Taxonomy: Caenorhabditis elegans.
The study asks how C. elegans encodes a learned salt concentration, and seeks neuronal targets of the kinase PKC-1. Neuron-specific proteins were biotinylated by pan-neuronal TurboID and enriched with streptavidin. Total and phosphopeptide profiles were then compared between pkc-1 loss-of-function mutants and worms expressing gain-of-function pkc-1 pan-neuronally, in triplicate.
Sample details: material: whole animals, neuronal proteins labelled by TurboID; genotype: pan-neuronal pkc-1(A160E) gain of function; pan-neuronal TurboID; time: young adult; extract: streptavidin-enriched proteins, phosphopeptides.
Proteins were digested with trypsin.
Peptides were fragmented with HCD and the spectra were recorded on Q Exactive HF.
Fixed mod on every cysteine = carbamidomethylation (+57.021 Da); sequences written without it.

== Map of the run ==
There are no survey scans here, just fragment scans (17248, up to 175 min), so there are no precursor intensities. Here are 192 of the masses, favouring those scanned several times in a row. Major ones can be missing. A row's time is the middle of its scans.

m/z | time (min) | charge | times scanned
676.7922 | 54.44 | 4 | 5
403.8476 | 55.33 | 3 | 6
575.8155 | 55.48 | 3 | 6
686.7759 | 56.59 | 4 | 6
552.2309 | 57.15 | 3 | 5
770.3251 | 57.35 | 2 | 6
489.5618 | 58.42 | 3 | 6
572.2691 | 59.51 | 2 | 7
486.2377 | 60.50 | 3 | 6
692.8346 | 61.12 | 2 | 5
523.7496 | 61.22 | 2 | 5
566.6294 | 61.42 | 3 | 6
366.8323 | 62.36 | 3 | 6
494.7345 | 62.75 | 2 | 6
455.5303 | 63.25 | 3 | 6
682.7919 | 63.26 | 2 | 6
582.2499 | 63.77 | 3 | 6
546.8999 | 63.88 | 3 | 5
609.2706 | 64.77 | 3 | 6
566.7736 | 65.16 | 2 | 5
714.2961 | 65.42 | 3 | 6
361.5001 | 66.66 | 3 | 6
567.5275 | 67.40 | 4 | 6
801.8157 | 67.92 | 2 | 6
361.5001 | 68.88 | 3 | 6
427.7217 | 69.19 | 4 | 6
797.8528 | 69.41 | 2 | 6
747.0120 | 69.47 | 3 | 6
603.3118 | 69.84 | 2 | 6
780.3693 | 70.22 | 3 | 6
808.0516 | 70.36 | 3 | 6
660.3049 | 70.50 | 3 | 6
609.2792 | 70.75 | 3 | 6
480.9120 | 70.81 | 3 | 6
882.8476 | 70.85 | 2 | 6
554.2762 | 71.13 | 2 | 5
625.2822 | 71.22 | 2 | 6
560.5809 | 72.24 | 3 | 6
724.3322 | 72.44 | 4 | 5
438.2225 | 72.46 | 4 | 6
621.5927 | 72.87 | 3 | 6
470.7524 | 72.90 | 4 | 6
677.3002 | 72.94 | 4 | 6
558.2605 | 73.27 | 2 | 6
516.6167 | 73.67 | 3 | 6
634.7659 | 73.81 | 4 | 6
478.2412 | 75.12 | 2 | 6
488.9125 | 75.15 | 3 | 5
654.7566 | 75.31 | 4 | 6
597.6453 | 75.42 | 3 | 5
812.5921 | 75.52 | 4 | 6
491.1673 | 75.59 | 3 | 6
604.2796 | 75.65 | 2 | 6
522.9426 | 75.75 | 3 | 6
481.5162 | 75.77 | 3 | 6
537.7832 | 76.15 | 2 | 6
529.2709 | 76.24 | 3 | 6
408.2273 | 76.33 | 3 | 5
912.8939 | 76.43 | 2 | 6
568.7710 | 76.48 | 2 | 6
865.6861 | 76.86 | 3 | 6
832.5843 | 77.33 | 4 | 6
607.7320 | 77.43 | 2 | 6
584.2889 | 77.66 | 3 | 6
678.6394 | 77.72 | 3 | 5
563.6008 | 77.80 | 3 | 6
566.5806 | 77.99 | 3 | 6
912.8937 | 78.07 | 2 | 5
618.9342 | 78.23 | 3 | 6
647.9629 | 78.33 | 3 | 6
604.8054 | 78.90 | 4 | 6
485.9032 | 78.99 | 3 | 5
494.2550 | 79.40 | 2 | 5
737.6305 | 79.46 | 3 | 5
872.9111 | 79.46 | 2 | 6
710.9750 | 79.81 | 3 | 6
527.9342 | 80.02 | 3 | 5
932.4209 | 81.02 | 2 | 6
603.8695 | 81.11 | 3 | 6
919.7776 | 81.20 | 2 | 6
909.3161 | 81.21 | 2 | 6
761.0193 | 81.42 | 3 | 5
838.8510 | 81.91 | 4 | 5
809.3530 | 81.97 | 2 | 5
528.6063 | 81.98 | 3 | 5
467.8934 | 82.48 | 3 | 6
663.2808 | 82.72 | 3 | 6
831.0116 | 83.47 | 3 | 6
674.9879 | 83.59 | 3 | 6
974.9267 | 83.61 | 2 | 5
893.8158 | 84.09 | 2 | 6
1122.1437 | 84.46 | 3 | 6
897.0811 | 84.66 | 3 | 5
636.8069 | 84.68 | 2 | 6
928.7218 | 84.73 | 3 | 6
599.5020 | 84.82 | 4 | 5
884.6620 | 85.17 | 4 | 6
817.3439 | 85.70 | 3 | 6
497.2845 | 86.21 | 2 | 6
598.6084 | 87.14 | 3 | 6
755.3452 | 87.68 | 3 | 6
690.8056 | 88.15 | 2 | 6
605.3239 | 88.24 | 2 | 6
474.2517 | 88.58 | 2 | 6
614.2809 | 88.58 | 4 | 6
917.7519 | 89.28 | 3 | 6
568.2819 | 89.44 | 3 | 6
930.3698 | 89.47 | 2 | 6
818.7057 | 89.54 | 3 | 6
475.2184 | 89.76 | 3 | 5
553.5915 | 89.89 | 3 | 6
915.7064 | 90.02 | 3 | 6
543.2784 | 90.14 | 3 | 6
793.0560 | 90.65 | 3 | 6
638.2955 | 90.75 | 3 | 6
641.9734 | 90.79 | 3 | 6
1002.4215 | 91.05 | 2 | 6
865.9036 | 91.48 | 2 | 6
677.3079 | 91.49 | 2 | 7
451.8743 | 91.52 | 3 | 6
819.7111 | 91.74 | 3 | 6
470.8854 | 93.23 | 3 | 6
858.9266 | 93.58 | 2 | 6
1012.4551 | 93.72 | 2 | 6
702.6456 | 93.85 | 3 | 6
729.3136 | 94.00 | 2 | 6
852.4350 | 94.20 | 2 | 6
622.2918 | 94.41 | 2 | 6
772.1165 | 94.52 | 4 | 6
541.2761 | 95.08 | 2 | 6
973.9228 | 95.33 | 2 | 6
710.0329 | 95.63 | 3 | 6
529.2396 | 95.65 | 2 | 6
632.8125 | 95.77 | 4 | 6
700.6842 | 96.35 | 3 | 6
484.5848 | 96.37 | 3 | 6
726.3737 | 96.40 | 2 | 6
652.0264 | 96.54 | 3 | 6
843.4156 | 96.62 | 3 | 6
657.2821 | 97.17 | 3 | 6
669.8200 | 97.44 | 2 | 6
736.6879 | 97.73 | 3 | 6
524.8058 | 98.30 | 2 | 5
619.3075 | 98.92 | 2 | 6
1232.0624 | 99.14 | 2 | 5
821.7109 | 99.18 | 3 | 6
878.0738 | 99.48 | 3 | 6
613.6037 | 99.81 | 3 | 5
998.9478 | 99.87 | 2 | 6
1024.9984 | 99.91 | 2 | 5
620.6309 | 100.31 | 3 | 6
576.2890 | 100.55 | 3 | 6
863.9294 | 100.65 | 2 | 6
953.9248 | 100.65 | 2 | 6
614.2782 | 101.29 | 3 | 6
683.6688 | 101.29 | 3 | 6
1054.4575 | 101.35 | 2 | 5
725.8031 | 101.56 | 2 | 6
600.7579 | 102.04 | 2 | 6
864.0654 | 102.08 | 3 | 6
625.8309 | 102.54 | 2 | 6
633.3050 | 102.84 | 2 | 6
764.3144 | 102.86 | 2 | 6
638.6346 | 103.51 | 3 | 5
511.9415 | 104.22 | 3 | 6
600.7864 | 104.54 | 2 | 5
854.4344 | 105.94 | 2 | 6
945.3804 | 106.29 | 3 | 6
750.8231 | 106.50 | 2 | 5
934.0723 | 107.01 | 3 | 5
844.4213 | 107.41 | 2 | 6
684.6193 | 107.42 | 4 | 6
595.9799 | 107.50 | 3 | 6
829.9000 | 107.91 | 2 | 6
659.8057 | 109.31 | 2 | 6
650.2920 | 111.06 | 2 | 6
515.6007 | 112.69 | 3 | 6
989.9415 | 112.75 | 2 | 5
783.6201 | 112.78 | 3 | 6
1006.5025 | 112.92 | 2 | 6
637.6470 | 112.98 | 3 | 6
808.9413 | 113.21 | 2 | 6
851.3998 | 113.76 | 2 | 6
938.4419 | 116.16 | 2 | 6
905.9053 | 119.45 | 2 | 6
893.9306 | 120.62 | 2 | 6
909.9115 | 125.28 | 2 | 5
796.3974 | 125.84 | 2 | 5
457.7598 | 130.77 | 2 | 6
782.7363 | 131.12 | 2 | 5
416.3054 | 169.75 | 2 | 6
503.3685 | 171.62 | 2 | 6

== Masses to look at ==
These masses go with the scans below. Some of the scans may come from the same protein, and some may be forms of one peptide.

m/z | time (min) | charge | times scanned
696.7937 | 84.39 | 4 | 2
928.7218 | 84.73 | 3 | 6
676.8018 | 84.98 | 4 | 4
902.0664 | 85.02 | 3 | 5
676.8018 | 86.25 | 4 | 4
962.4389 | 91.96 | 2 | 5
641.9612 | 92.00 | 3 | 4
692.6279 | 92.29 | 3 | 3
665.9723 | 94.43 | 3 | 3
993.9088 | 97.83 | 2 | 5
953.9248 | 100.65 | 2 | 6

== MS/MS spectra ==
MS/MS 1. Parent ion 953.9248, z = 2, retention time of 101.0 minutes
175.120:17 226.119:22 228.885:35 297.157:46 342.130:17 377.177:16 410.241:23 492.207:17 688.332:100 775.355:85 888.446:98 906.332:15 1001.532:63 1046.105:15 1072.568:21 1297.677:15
Putative peptide: (-17.03)-QETST(+79.97)PQAILSPVDSDR
P(correct): 70%
Not ruled out: (-17.03)-QETS(+79.97)TPQAILSPVDSDR - 25%
From: AO13 ankyrin (unc-44, Q17343)
Assignments for the leading candidate: 175.12 = y1; 377.18 = y3; 492.21 = y4; 688.33 = y6; 775.36 = y7; 888.45 = y8; 1001.53 = y9; 1072.57 = y10; 1297.68 = y12; 342.13 = b3; 906.33 = b8; 226.12 = int. PQ; 297.16 = int. PQA; 410.24 = int. PQAI

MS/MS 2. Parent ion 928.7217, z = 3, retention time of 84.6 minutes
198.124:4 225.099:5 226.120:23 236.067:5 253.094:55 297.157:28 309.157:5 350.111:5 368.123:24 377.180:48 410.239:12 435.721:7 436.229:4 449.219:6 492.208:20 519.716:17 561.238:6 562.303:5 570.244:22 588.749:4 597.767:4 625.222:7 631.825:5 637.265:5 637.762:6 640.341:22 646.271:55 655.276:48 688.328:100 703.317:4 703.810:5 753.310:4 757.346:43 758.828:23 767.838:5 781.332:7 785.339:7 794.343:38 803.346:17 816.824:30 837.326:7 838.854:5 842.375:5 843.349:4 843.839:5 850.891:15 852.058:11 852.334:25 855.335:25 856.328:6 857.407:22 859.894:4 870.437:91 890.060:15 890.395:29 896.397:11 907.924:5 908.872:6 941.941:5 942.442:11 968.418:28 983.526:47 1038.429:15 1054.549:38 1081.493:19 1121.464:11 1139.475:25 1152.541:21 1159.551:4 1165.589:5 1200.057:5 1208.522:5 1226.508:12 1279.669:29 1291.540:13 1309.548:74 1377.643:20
Putative peptide: DHDQERQETST(+79.97)PQAILS(+79.97)PVDSDR
P(correct): 95%
From: AO13 ankyrin (unc-44, Q17343)
Assignments: 377.18 = y3; 492.21 = y4; 688.33 = y6; 855.34 = y7; 968.42 = y8; 1081.49 = y9; 1152.54 = y10; 1377.64 = y12; 253.09 = b2; 368.12 = b3; 625.22 = b5; 781.33 = b6; 1038.43 = b8; 519.72 = b8²⁺; 1139.48 = b9; 570.24 = b9²⁺; 1226.51 = b10; 816.82 = b13²⁺; 852.33 = b14²⁺; 908.87 = b15²⁺; 757.35 = y7-H3PO4; 837.33 = y7-H2O; 870.44 = y8-H3PO4; 435.72 = y8-H3PO4²⁺; 983.53 = y9-H3PO4; 1054.55 = y10-H3PO4; 1279.67 = y12-H3PO4; 640.34 = y12-H3PO4²⁺; 350.11 = b3-H2O; 1121.46 = b9-H2O; 561.24 = b9-H2O²⁺; 1309.55 = b11-H3PO4; 655.28 = b11-H3PO4²⁺; 703.81 = b12-H3PO4²⁺; 767.84 = b13-H3PO4²⁺; 803.35 = b14-H3PO4²⁺; 843.84 = b14-NH3²⁺; 859.89 = b15-H3PO4²⁺; 225.10 = a2; 198.12 = int. PQ-CO; 226.12 = int. PQ; 297.16 = int. PQA; 410.24 = int. PQAI

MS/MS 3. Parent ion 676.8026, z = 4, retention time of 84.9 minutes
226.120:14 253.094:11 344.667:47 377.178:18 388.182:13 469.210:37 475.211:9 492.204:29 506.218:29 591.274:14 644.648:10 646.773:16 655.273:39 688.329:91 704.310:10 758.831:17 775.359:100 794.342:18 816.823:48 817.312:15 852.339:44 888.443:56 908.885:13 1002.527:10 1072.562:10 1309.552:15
Relative to scan 2, this peptide measures about 79.96 Da lighter. Recurring here: that scan's b2, b13²⁺, b14²⁺, b15²⁺, y3, y4 and y6. Shifted by that mass: that scan's y7 to 775.36, y8 to 888.44, y10 to 1072.56.
Putative peptide: DHDQERQETST(+79.97)PQAILSPVDSDR
P(correct): 50%
Not ruled out: DHDQERQETS(+79.97)TPQAILSPVDSDR - 20%; DHDQERQET(+79.97)STPQAILSPVDSDR - 20%
From: AO13 ankyrin (unc-44, Q17343)
Assignments for the leading candidate: 377.18 = y3; 492.20 = y4; 591.27 = y5; 688.33 = y6; 344.67 = y6²⁺; 775.36 = y7; 388.18 = y7²⁺; 888.44 = y8; 1072.56 = y10; 253.09 = b2; 816.82 = b13²⁺; 852.34 = b14²⁺; 908.89 = b15²⁺; 1309.55 = b11-H3PO4; 655.27 = b11-H3PO4²⁺; 226.12 = int. PQ

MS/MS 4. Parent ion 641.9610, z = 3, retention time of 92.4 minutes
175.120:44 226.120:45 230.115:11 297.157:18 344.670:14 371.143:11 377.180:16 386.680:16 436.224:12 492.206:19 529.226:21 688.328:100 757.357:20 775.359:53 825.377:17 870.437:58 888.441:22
Relative to scan 2, this peptide measures about 860.28 Da lighter. The peaks in common include scan 2's y3, y4 and y6.
Putative peptide: QETST(+79.97)PQAILSPVDSDR
P(correct): 50%
Not ruled out: QETS(+79.97)TPQAILSPVDSDR - 30%; QET(+79.97)STPQAILSPVDSDR - 15%
From: AO13 ankyrin (unc-44, Q17343)
Assignments for the leading candidate: 175.12 = y1; 377.18 = y3; 492.21 = y4; 688.33 = y6; 344.67 = y6²⁺; 775.36 = y7; 888.44 = y8; 757.36 = y7-H2O; 870.44 = y8-H2O; 529.23 = b5-H3PO4; 825.38 = b8-H3PO4; 230.12 = a2; 226.12 = int. PQ; 297.16 = int. PQA

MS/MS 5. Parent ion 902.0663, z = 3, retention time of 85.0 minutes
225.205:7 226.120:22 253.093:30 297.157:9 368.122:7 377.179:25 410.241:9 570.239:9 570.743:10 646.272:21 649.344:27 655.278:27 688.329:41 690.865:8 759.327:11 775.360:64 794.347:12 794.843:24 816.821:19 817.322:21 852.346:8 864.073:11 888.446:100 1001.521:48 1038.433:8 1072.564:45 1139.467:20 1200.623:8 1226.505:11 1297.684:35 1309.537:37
Compared with scan 2, this peptide measures about 79.97 Da lighter. Shared peaks include that scan's b8, b9, b9²⁺, b10, b13²⁺, b14²⁺, y3 and y6. Shifted by that mass: scan 2's y7 to 775.36, y8 to 888.45, y9 to 1001.52, y10 to 1072.56, y12 to 1297.68.
Putative peptide: DHDQERQETST(+79.97)PQAILSPVDSDR
P(correct): 95%
From: AO13 ankyrin (unc-44, Q17343)
Assignments: 377.18 = y3; 688.33 = y6; 775.36 = y7; 888.45 = y8; 1001.52 = y9; 1072.56 = y10; 1200.62 = y11; 1297.68 = y12; 649.34 = y12²⁺; 253.09 = b2; 368.12 = b3; 1038.43 = b8; 1139.47 = b9; 570.24 = b9²⁺; 1226.51 = b10; 816.82 = b13²⁺; 852.35 = b14²⁺; 690.87 = y13-H3PO4²⁺; 1309.54 = b11-H3PO4; 655.28 = b11-H3PO4²⁺; 226.12 = int. PQ; 297.16 = int. PQA; 410.24 = int. PQAI; 570.74 = b9²⁺ 13C; 817.32 = b13²⁺ 13C

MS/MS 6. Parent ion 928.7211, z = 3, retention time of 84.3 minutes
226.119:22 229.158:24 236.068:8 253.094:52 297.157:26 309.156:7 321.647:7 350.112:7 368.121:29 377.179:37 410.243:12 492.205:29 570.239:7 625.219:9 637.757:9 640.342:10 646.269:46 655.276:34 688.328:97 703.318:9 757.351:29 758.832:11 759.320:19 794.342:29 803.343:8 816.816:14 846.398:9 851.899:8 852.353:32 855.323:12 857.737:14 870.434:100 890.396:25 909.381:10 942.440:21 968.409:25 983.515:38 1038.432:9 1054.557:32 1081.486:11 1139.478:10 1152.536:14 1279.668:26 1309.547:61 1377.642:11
The same precursor as scan 2 and at about the same time. The peaks in common include that scan's y3, y4, y6, y7, y8, y9, y10 and y12.
Putative peptide: DHDQERQETST(+79.97)PQAILS(+79.97)PVDSDR
P(correct): 80%
Not ruled out: DHDQERQETS(+79.97)TPQAILS(+79.97)PVDSDR - 20%
From: AO13 ankyrin (unc-44, Q17343)
Assignments for the leading candidate: 377.18 = y3; 492.21 = y4; 688.33 = y6; 855.32 = y7; 968.41 = y8; 1081.49 = y9; 1152.54 = y10; 1377.64 = y12; 253.09 = b2; 368.12 = b3; 625.22 = b5; 909.38 = b7; 1038.43 = b8; 1139.48 = b9; 570.24 = b9²⁺; 816.82 = b13²⁺; 757.35 = y7-H3PO4; 870.43 = y8-H3PO4; 983.52 = y9-H3PO4; 1054.56 = y10-H3PO4; 1279.67 = y12-H3PO4; 640.34 = y12-H3PO4²⁺; 350.11 = b3-H2O; 1309.55 = b11-H3PO4; 655.28 = b11-H3PO4²⁺; 803.34 = b14-H3PO4²⁺; 226.12 = int. PQ; 297.16 = int. PQA; 410.24 = int. PQAI

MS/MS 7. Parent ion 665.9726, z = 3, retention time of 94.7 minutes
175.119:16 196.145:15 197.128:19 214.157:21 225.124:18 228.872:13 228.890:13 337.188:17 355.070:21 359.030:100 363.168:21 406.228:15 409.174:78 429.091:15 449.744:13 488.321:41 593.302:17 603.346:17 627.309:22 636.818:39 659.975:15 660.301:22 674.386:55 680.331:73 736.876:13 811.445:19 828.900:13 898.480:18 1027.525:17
Putative peptide: QLS(+79.97)DLSSSAESHADTVIR
P(correct): 99%
From: AO13 ankyrin (unc-44, Q17343)
Assignments: 175.12 = y1; 488.32 = y4; 603.35 = y5; 674.39 = y6; 811.45 = y7; 406.23 = y7²⁺; 898.48 = y8; 449.74 = y8²⁺; 1027.53 = y9; 593.30 = y11²⁺; 636.82 = y12²⁺; 680.33 = y13²⁺; 736.88 = y14²⁺; 828.90 = y16-H3PO4²⁺; 225.12 = b2-NH3; 214.16 = a2; 659.98 = prec-H2O³⁺; 660.30 = prec-NH3³⁺

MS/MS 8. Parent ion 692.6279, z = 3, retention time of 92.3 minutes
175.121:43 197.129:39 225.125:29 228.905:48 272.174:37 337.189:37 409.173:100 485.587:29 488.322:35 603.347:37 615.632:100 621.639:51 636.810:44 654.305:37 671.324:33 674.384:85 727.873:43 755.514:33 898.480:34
Compared with scan 7, this peptide measures about 79.97 Da heavier. Shared peaks include scan 7's y1, y4, y5, y6, y8 and y12²⁺.
Putative peptide: QLS(+79.97)DLS(+79.97)SSAESHADTVIR
P(correct): 60%
Not ruled out: QLS(+79.97)DLSS(+79.97)SAESHADTVIR - 15%; QLS(+79.97)DLSSS(+79.97)AESHADTVIR - 10%
From: AO13 ankyrin (unc-44, Q17343)
Assignments for the leading candidate: 175.12 = y1; 488.32 = y4; 603.35 = y5; 674.38 = y6; 898.48 = y8; 636.81 = y12²⁺; 671.32 = y13-H3PO4²⁺; 727.87 = y14-H3PO4²⁺; 225.13 = b2-NH3

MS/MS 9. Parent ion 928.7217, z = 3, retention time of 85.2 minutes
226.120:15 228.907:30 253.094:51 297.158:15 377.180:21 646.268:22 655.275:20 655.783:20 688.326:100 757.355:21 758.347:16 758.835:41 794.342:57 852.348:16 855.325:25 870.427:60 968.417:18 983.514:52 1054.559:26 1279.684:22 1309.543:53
The same precursor as scan 2. Shared peaks include that scan's b2, b14²⁺, y3, y6, y7 and y8.
Putative peptide: DHDQERQETST(+79.97)PQAILS(+79.97)PVDSDR
P(correct): 55%
Not ruled out: DHDQERQET(+79.97)STPQAILS(+79.97)PVDSDR - 20%; DHDQERQETS(+79.97)TPQAILS(+79.97)PVDSDR - 15%
From: AO13 ankyrin (unc-44, Q17343)
Assignments for the leading candidate: 377.18 = y3; 688.33 = y6; 855.33 = y7; 968.42 = y8; 253.09 = b2; 852.35 = b14²⁺; 757.36 = y7-H3PO4; 870.43 = y8-H3PO4; 983.51 = y9-H3PO4; 1054.56 = y10-H3PO4; 1279.68 = y12-H3PO4; 1309.54 = b11-H3PO4; 655.28 = b11-H3PO4²⁺; 226.12 = int. PQ; 297.16 = int. PQA; 655.78 = b11-H3PO4²⁺ 13C

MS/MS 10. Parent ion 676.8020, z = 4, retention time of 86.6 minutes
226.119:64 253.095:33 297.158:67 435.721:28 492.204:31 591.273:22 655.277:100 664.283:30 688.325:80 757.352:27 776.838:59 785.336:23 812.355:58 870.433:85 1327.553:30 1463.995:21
Compared with scan 2, the neutral mass is about 79.96 Da lighter. Recurring here: that scan's b2, y4 and y6. Shifted by that mass, divided by the ion's charge: scan 2's b13²⁺ to 776.84, b14²⁺ to 812.36.
Putative peptide: DHDQERQETSTPQAILS(+79.97)PVDSDR
P(correct): 90%
From: AO13 ankyrin (unc-44, Q17343)
Assignments: 492.20 = y4; 591.27 = y5; 688.33 = y6; 253.10 = b2; 1327.55 = b11; 664.28 = b11²⁺; 776.84 = b13²⁺; 812.36 = b14²⁺; 757.35 = y7-H3PO4; 870.43 = y8-H3PO4; 435.72 = y8-H3PO4²⁺; 655.28 = b11-H2O²⁺; 226.12 = int. PQ; 297.16 = int. PQA

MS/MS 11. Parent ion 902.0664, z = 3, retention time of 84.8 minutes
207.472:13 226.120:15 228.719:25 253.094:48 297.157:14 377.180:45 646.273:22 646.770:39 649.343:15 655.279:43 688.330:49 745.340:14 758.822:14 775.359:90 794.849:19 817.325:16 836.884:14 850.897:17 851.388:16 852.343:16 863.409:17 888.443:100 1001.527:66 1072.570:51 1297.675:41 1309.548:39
Same precursor as scan 5 and at about the same time. Shared peaks include that scan's y3, y6, y7, y8, y9, y10, y12 and y12²⁺.
Putative peptide: DHDQERQETST(+79.97)PQAILSPVDSDR
P(correct): 55%
Not ruled out: DHDQERQETS(+79.97)TPQAILSPVDSDR - 15%; DHDQERQET(+79.97)STPQAILSPVDSDR - 15%
From: AO13 ankyrin (unc-44, Q17343)
Assignments for the leading candidate: 377.18 = y3; 688.33 = y6; 775.36 = y7; 888.44 = y8; 1001.53 = y9; 1072.57 = y10; 1297.68 = y12; 649.34 = y12²⁺; 253.09 = b2; 852.34 = b14²⁺; 1309.55 = b11-H3PO4; 655.28 = b11-H3PO4²⁺; 226.12 = int. PQ; 297.16 = int. PQA

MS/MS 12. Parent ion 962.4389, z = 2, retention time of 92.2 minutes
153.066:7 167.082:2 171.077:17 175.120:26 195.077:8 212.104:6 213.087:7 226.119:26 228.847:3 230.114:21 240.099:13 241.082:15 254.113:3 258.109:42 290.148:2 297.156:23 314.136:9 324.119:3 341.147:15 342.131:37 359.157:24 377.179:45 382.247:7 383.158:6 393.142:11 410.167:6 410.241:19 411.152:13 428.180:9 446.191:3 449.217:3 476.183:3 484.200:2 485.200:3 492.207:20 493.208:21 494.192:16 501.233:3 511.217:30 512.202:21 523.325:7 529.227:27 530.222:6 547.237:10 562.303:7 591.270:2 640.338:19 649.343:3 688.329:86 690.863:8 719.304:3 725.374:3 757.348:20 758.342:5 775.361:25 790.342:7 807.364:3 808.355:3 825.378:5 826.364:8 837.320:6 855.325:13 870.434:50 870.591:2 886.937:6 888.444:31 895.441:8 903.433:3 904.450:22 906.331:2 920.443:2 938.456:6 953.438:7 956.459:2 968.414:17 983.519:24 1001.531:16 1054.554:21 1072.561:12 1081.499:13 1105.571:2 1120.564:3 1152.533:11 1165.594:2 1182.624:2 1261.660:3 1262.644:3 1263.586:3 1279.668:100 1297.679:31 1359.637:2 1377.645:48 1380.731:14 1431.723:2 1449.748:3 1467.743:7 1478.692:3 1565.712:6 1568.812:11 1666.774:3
Against scan 5, this peptide measures about 780.31 Da lighter. Recurring here: scan 5's y3 and y6. Moved by the same mass: that scan's b9 to 359.16 (b3 here), b10 to 446.19 (b4 here).
Putative peptide: QETSTPQAILS(+79.97)PVDSDR
P(correct): 99%
From: AO13 ankyrin (unc-44, Q17343)
Assignments: 175.12 = y1; 290.15 = y2; 377.18 = y3; 492.21 = y4; 591.27 = y5; 688.33 = y6; 855.33 = y7; 968.41 = y8; 1081.50 = y9; 1152.53 = y10; 1377.65 = y12; 1478.69 = y13; 1565.71 = y14; 1666.77 = y15; 258.11 = b2; 359.16 = b3; 446.19 = b4; 547.24 = b5; 757.35 = y7-H3PO4; 837.32 = y7-H2O; 870.43 = y8-H3PO4; 983.52 = y9-H3PO4; 1054.55 = y10-H3PO4; 1182.62 = y11-H3PO4; 1279.67 = y12-H3PO4; 1359.64 = y12-H2O; 640.34 = y12-H3PO4²⁺; 1380.73 = y13-H3PO4; 690.86 = y13-H3PO4²⁺; 1467.74 = y14-H3PO4; 1568.81 = y15-H3PO4; 240.10 = b2-H2O; 241.08 = b2-NH3; 341.15 = b3-H2O; 342.13 = b3-NH3; 428.18 = b4-H2O; 529.23 = b5-H2O; 825.38 = b8-H2O; 826.36 = b8-NH3; 938.46 = b9-H2O; 230.11 = a2; 953.44 = prec-H2O²⁺; 226.12 = int. PQ; 297.16 = int. PQA; 410.24 = int. PQAI; 523.33 = int. PQAIL

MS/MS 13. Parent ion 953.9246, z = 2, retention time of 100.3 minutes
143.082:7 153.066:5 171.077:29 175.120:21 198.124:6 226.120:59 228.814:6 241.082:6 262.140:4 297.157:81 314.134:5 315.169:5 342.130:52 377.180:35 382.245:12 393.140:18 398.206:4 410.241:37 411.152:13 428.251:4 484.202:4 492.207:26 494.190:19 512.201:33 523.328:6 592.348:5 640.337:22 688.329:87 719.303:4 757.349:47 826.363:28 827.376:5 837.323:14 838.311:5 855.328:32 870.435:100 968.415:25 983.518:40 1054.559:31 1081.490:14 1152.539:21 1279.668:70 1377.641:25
Compared with scan 12, this peptide measures about 17.03 Da lighter. Shared peaks include that scan's y3, y4, y6, y7, y8, y9, y10 and y12. Moved by the same mass: that scan's b2 to 241.08, b3 to 342.13.
Putative peptide: (-17.03)-QETSTPQAILS(+79.97)PVDSDR
P(correct): 99%
From: AO13 ankyrin (unc-44, Q17343)
Assignments: 175.12 = y1; 377.18 = y3; 492.21 = y4; 688.33 = y6; 855.33 = y7; 968.42 = y8; 1081.49 = y9; 1152.54 = y10; 1377.64 = y12; 241.08 = b2; 342.13 = b3; 826.36 = b8; 757.35 = y7-H3PO4; 837.32 = y7-H2O; 838.31 = y7-NH3; 870.44 = y8-H3PO4; 983.52 = y9-H3PO4; 1054.56 = y10-H3PO4; 1279.67 = y12-H3PO4; 640.34 = y12-H3PO4²⁺; 411.15 = b4-H2O; 512.20 = b5-H2O; 314.13 = a3; 198.12 = int. PQ-CO; 226.12 = int. PQ; 297.16 = int. PQA; 398.21 = int. TPQA; 410.24 = int. PQAI; 523.33 = int. PQAIL

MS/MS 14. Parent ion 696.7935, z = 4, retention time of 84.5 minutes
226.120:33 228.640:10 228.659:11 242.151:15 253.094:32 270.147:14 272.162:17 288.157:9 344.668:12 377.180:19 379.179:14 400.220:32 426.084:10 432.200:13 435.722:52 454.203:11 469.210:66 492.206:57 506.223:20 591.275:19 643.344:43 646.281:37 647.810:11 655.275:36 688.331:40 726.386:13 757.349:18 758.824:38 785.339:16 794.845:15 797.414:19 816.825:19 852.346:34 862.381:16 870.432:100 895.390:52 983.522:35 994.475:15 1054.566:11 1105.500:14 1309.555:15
Same neutral mass as scan 2, at another charge and at about the same time. Recurring here: that scan's b2, b13²⁺, b14²⁺, y3, y4 and y6.
Putative peptide: DHDQERQETST(+79.97)PQAILS(+79.97)PVDSDR
P(correct): 50%
Not ruled out: DHDQERQETS(+79.97)TPQAILS(+79.97)PVDSDR - 20%; DHDQERQET(+79.97)STPQAILS(+79.97)PVDSDR - 15%
From: AO13 ankyrin (unc-44, Q17343)
Assignments for the leading candidate: 377.18 = y3; 492.21 = y4; 591.28 = y5; 688.33 = y6; 344.67 = y6²⁺; 253.09 = b2; 816.83 = b13²⁺; 852.35 = b14²⁺; 757.35 = y7-H3PO4; 379.18 = y7-H3PO4²⁺; 870.43 = y8-H3PO4; 435.72 = y8-H3PO4²⁺; 983.52 = y9-H3PO4; 1054.57 = y10-H3PO4; 1309.56 = b11-H3PO4; 655.28 = b11-H3PO4²⁺; 226.12 = int. PQ

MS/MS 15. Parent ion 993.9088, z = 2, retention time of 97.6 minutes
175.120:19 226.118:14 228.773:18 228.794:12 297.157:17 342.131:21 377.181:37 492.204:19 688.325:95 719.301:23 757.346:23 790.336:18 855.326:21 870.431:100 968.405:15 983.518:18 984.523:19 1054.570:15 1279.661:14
Relative to scan 13, this peptide measures about 79.97 Da heavier. Shared peaks include that scan's b3, y1, y3, y4, y6, y7 and y8.
Putative peptide: (-17.03)-QETST(+79.97)PQAILS(+79.97)PVDSDR
P(correct): 65%
Not ruled out: (-17.03)-QETS(+79.97)TPQAILS(+79.97)PVDSDR - 30%
From: AO13 ankyrin (unc-44, Q17343)
Assignments for the leading candidate: 175.12 = y1; 377.18 = y3; 492.20 = y4; 688.33 = y6; 855.33 = y7; 968.41 = y8; 342.13 = b3; 757.35 = y7-H3PO4; 870.43 = y8-H3PO4; 983.52 = y9-H3PO4; 1054.57 = y10-H3PO4; 1279.66 = y12-H3PO4; 226.12 = int. PQ; 297.16 = int. PQA; 984.52 = y9-H3PO4 13C

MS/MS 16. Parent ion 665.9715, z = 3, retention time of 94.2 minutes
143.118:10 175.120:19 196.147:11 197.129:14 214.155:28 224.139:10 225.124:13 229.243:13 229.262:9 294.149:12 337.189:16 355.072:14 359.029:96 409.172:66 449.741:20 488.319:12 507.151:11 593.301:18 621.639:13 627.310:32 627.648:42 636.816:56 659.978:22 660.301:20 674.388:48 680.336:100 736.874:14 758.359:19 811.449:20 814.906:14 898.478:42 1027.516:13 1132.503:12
Same precursor as scan 7. Shared peaks include that scan's y7, y8, y8²⁺, y9, y11²⁺, y12²⁺, y13²⁺ and y14²⁺.
Putative peptide: QLS(+79.97)DLSSSAESHADTVIR
P(correct): 99%
From: AO13 ankyrin (unc-44, Q17343)
Assignments: 175.12 = y1; 488.32 = y4; 674.39 = y6; 811.45 = y7; 898.48 = y8; 449.74 = y8²⁺; 1027.52 = y9; 593.30 = y11²⁺; 636.82 = y12²⁺; 680.34 = y13²⁺; 736.87 = y14²⁺; 224.14 = b2-H2O; 225.12 = b2-NH3; 507.15 = b4-NH3; 214.16 = a2; 659.98 = prec-H2O³⁺; 660.30 = prec-NH3³⁺

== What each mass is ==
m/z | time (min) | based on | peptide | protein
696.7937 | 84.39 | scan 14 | DHDQERQETST(+79.97)PQAILS(+79.97)PVDSDR (site uncertain) | unc-44
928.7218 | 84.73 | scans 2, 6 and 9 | DHDQERQETST(+79.97)PQAILS(+79.97)PVDSDR | unc-44
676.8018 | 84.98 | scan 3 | DHDQERQETST(+79.97)PQAILSPVDSDR (site uncertain) | unc-44
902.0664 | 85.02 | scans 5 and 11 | DHDQERQETST(+79.97)PQAILSPVDSDR | unc-44
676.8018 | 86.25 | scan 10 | DHDQERQETSTPQAILS(+79.97)PVDSDR | unc-44
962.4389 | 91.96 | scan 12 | QETSTPQAILS(+79.97)PVDSDR | unc-44
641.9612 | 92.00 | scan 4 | QETST(+79.97)PQAILSPVDSDR (site uncertain) | unc-44
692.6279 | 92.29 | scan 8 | QLS(+79.97)DLS(+79.97)SSAESHADTVIR (site uncertain) | unc-44
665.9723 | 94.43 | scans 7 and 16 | QLS(+79.97)DLSSSAESHADTVIR | unc-44
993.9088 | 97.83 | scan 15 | (-17.03)-QETST(+79.97)PQAILS(+79.97)PVDSDR (site uncertain) | unc-44
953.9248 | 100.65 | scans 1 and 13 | (-17.03)-QETSTPQAILS(+79.97)PVDSDR | unc-44

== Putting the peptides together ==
- Scans 1, 2, 3, 4, 5, 6, 7, 8, 9, 10, 11, 12, 13, 14, 15 and 16: 3 peptides of AO13 ankyrin (unc-44, Q17343). These scans cover residues 6336-6358 and 6526-6543 of its 6994 residues.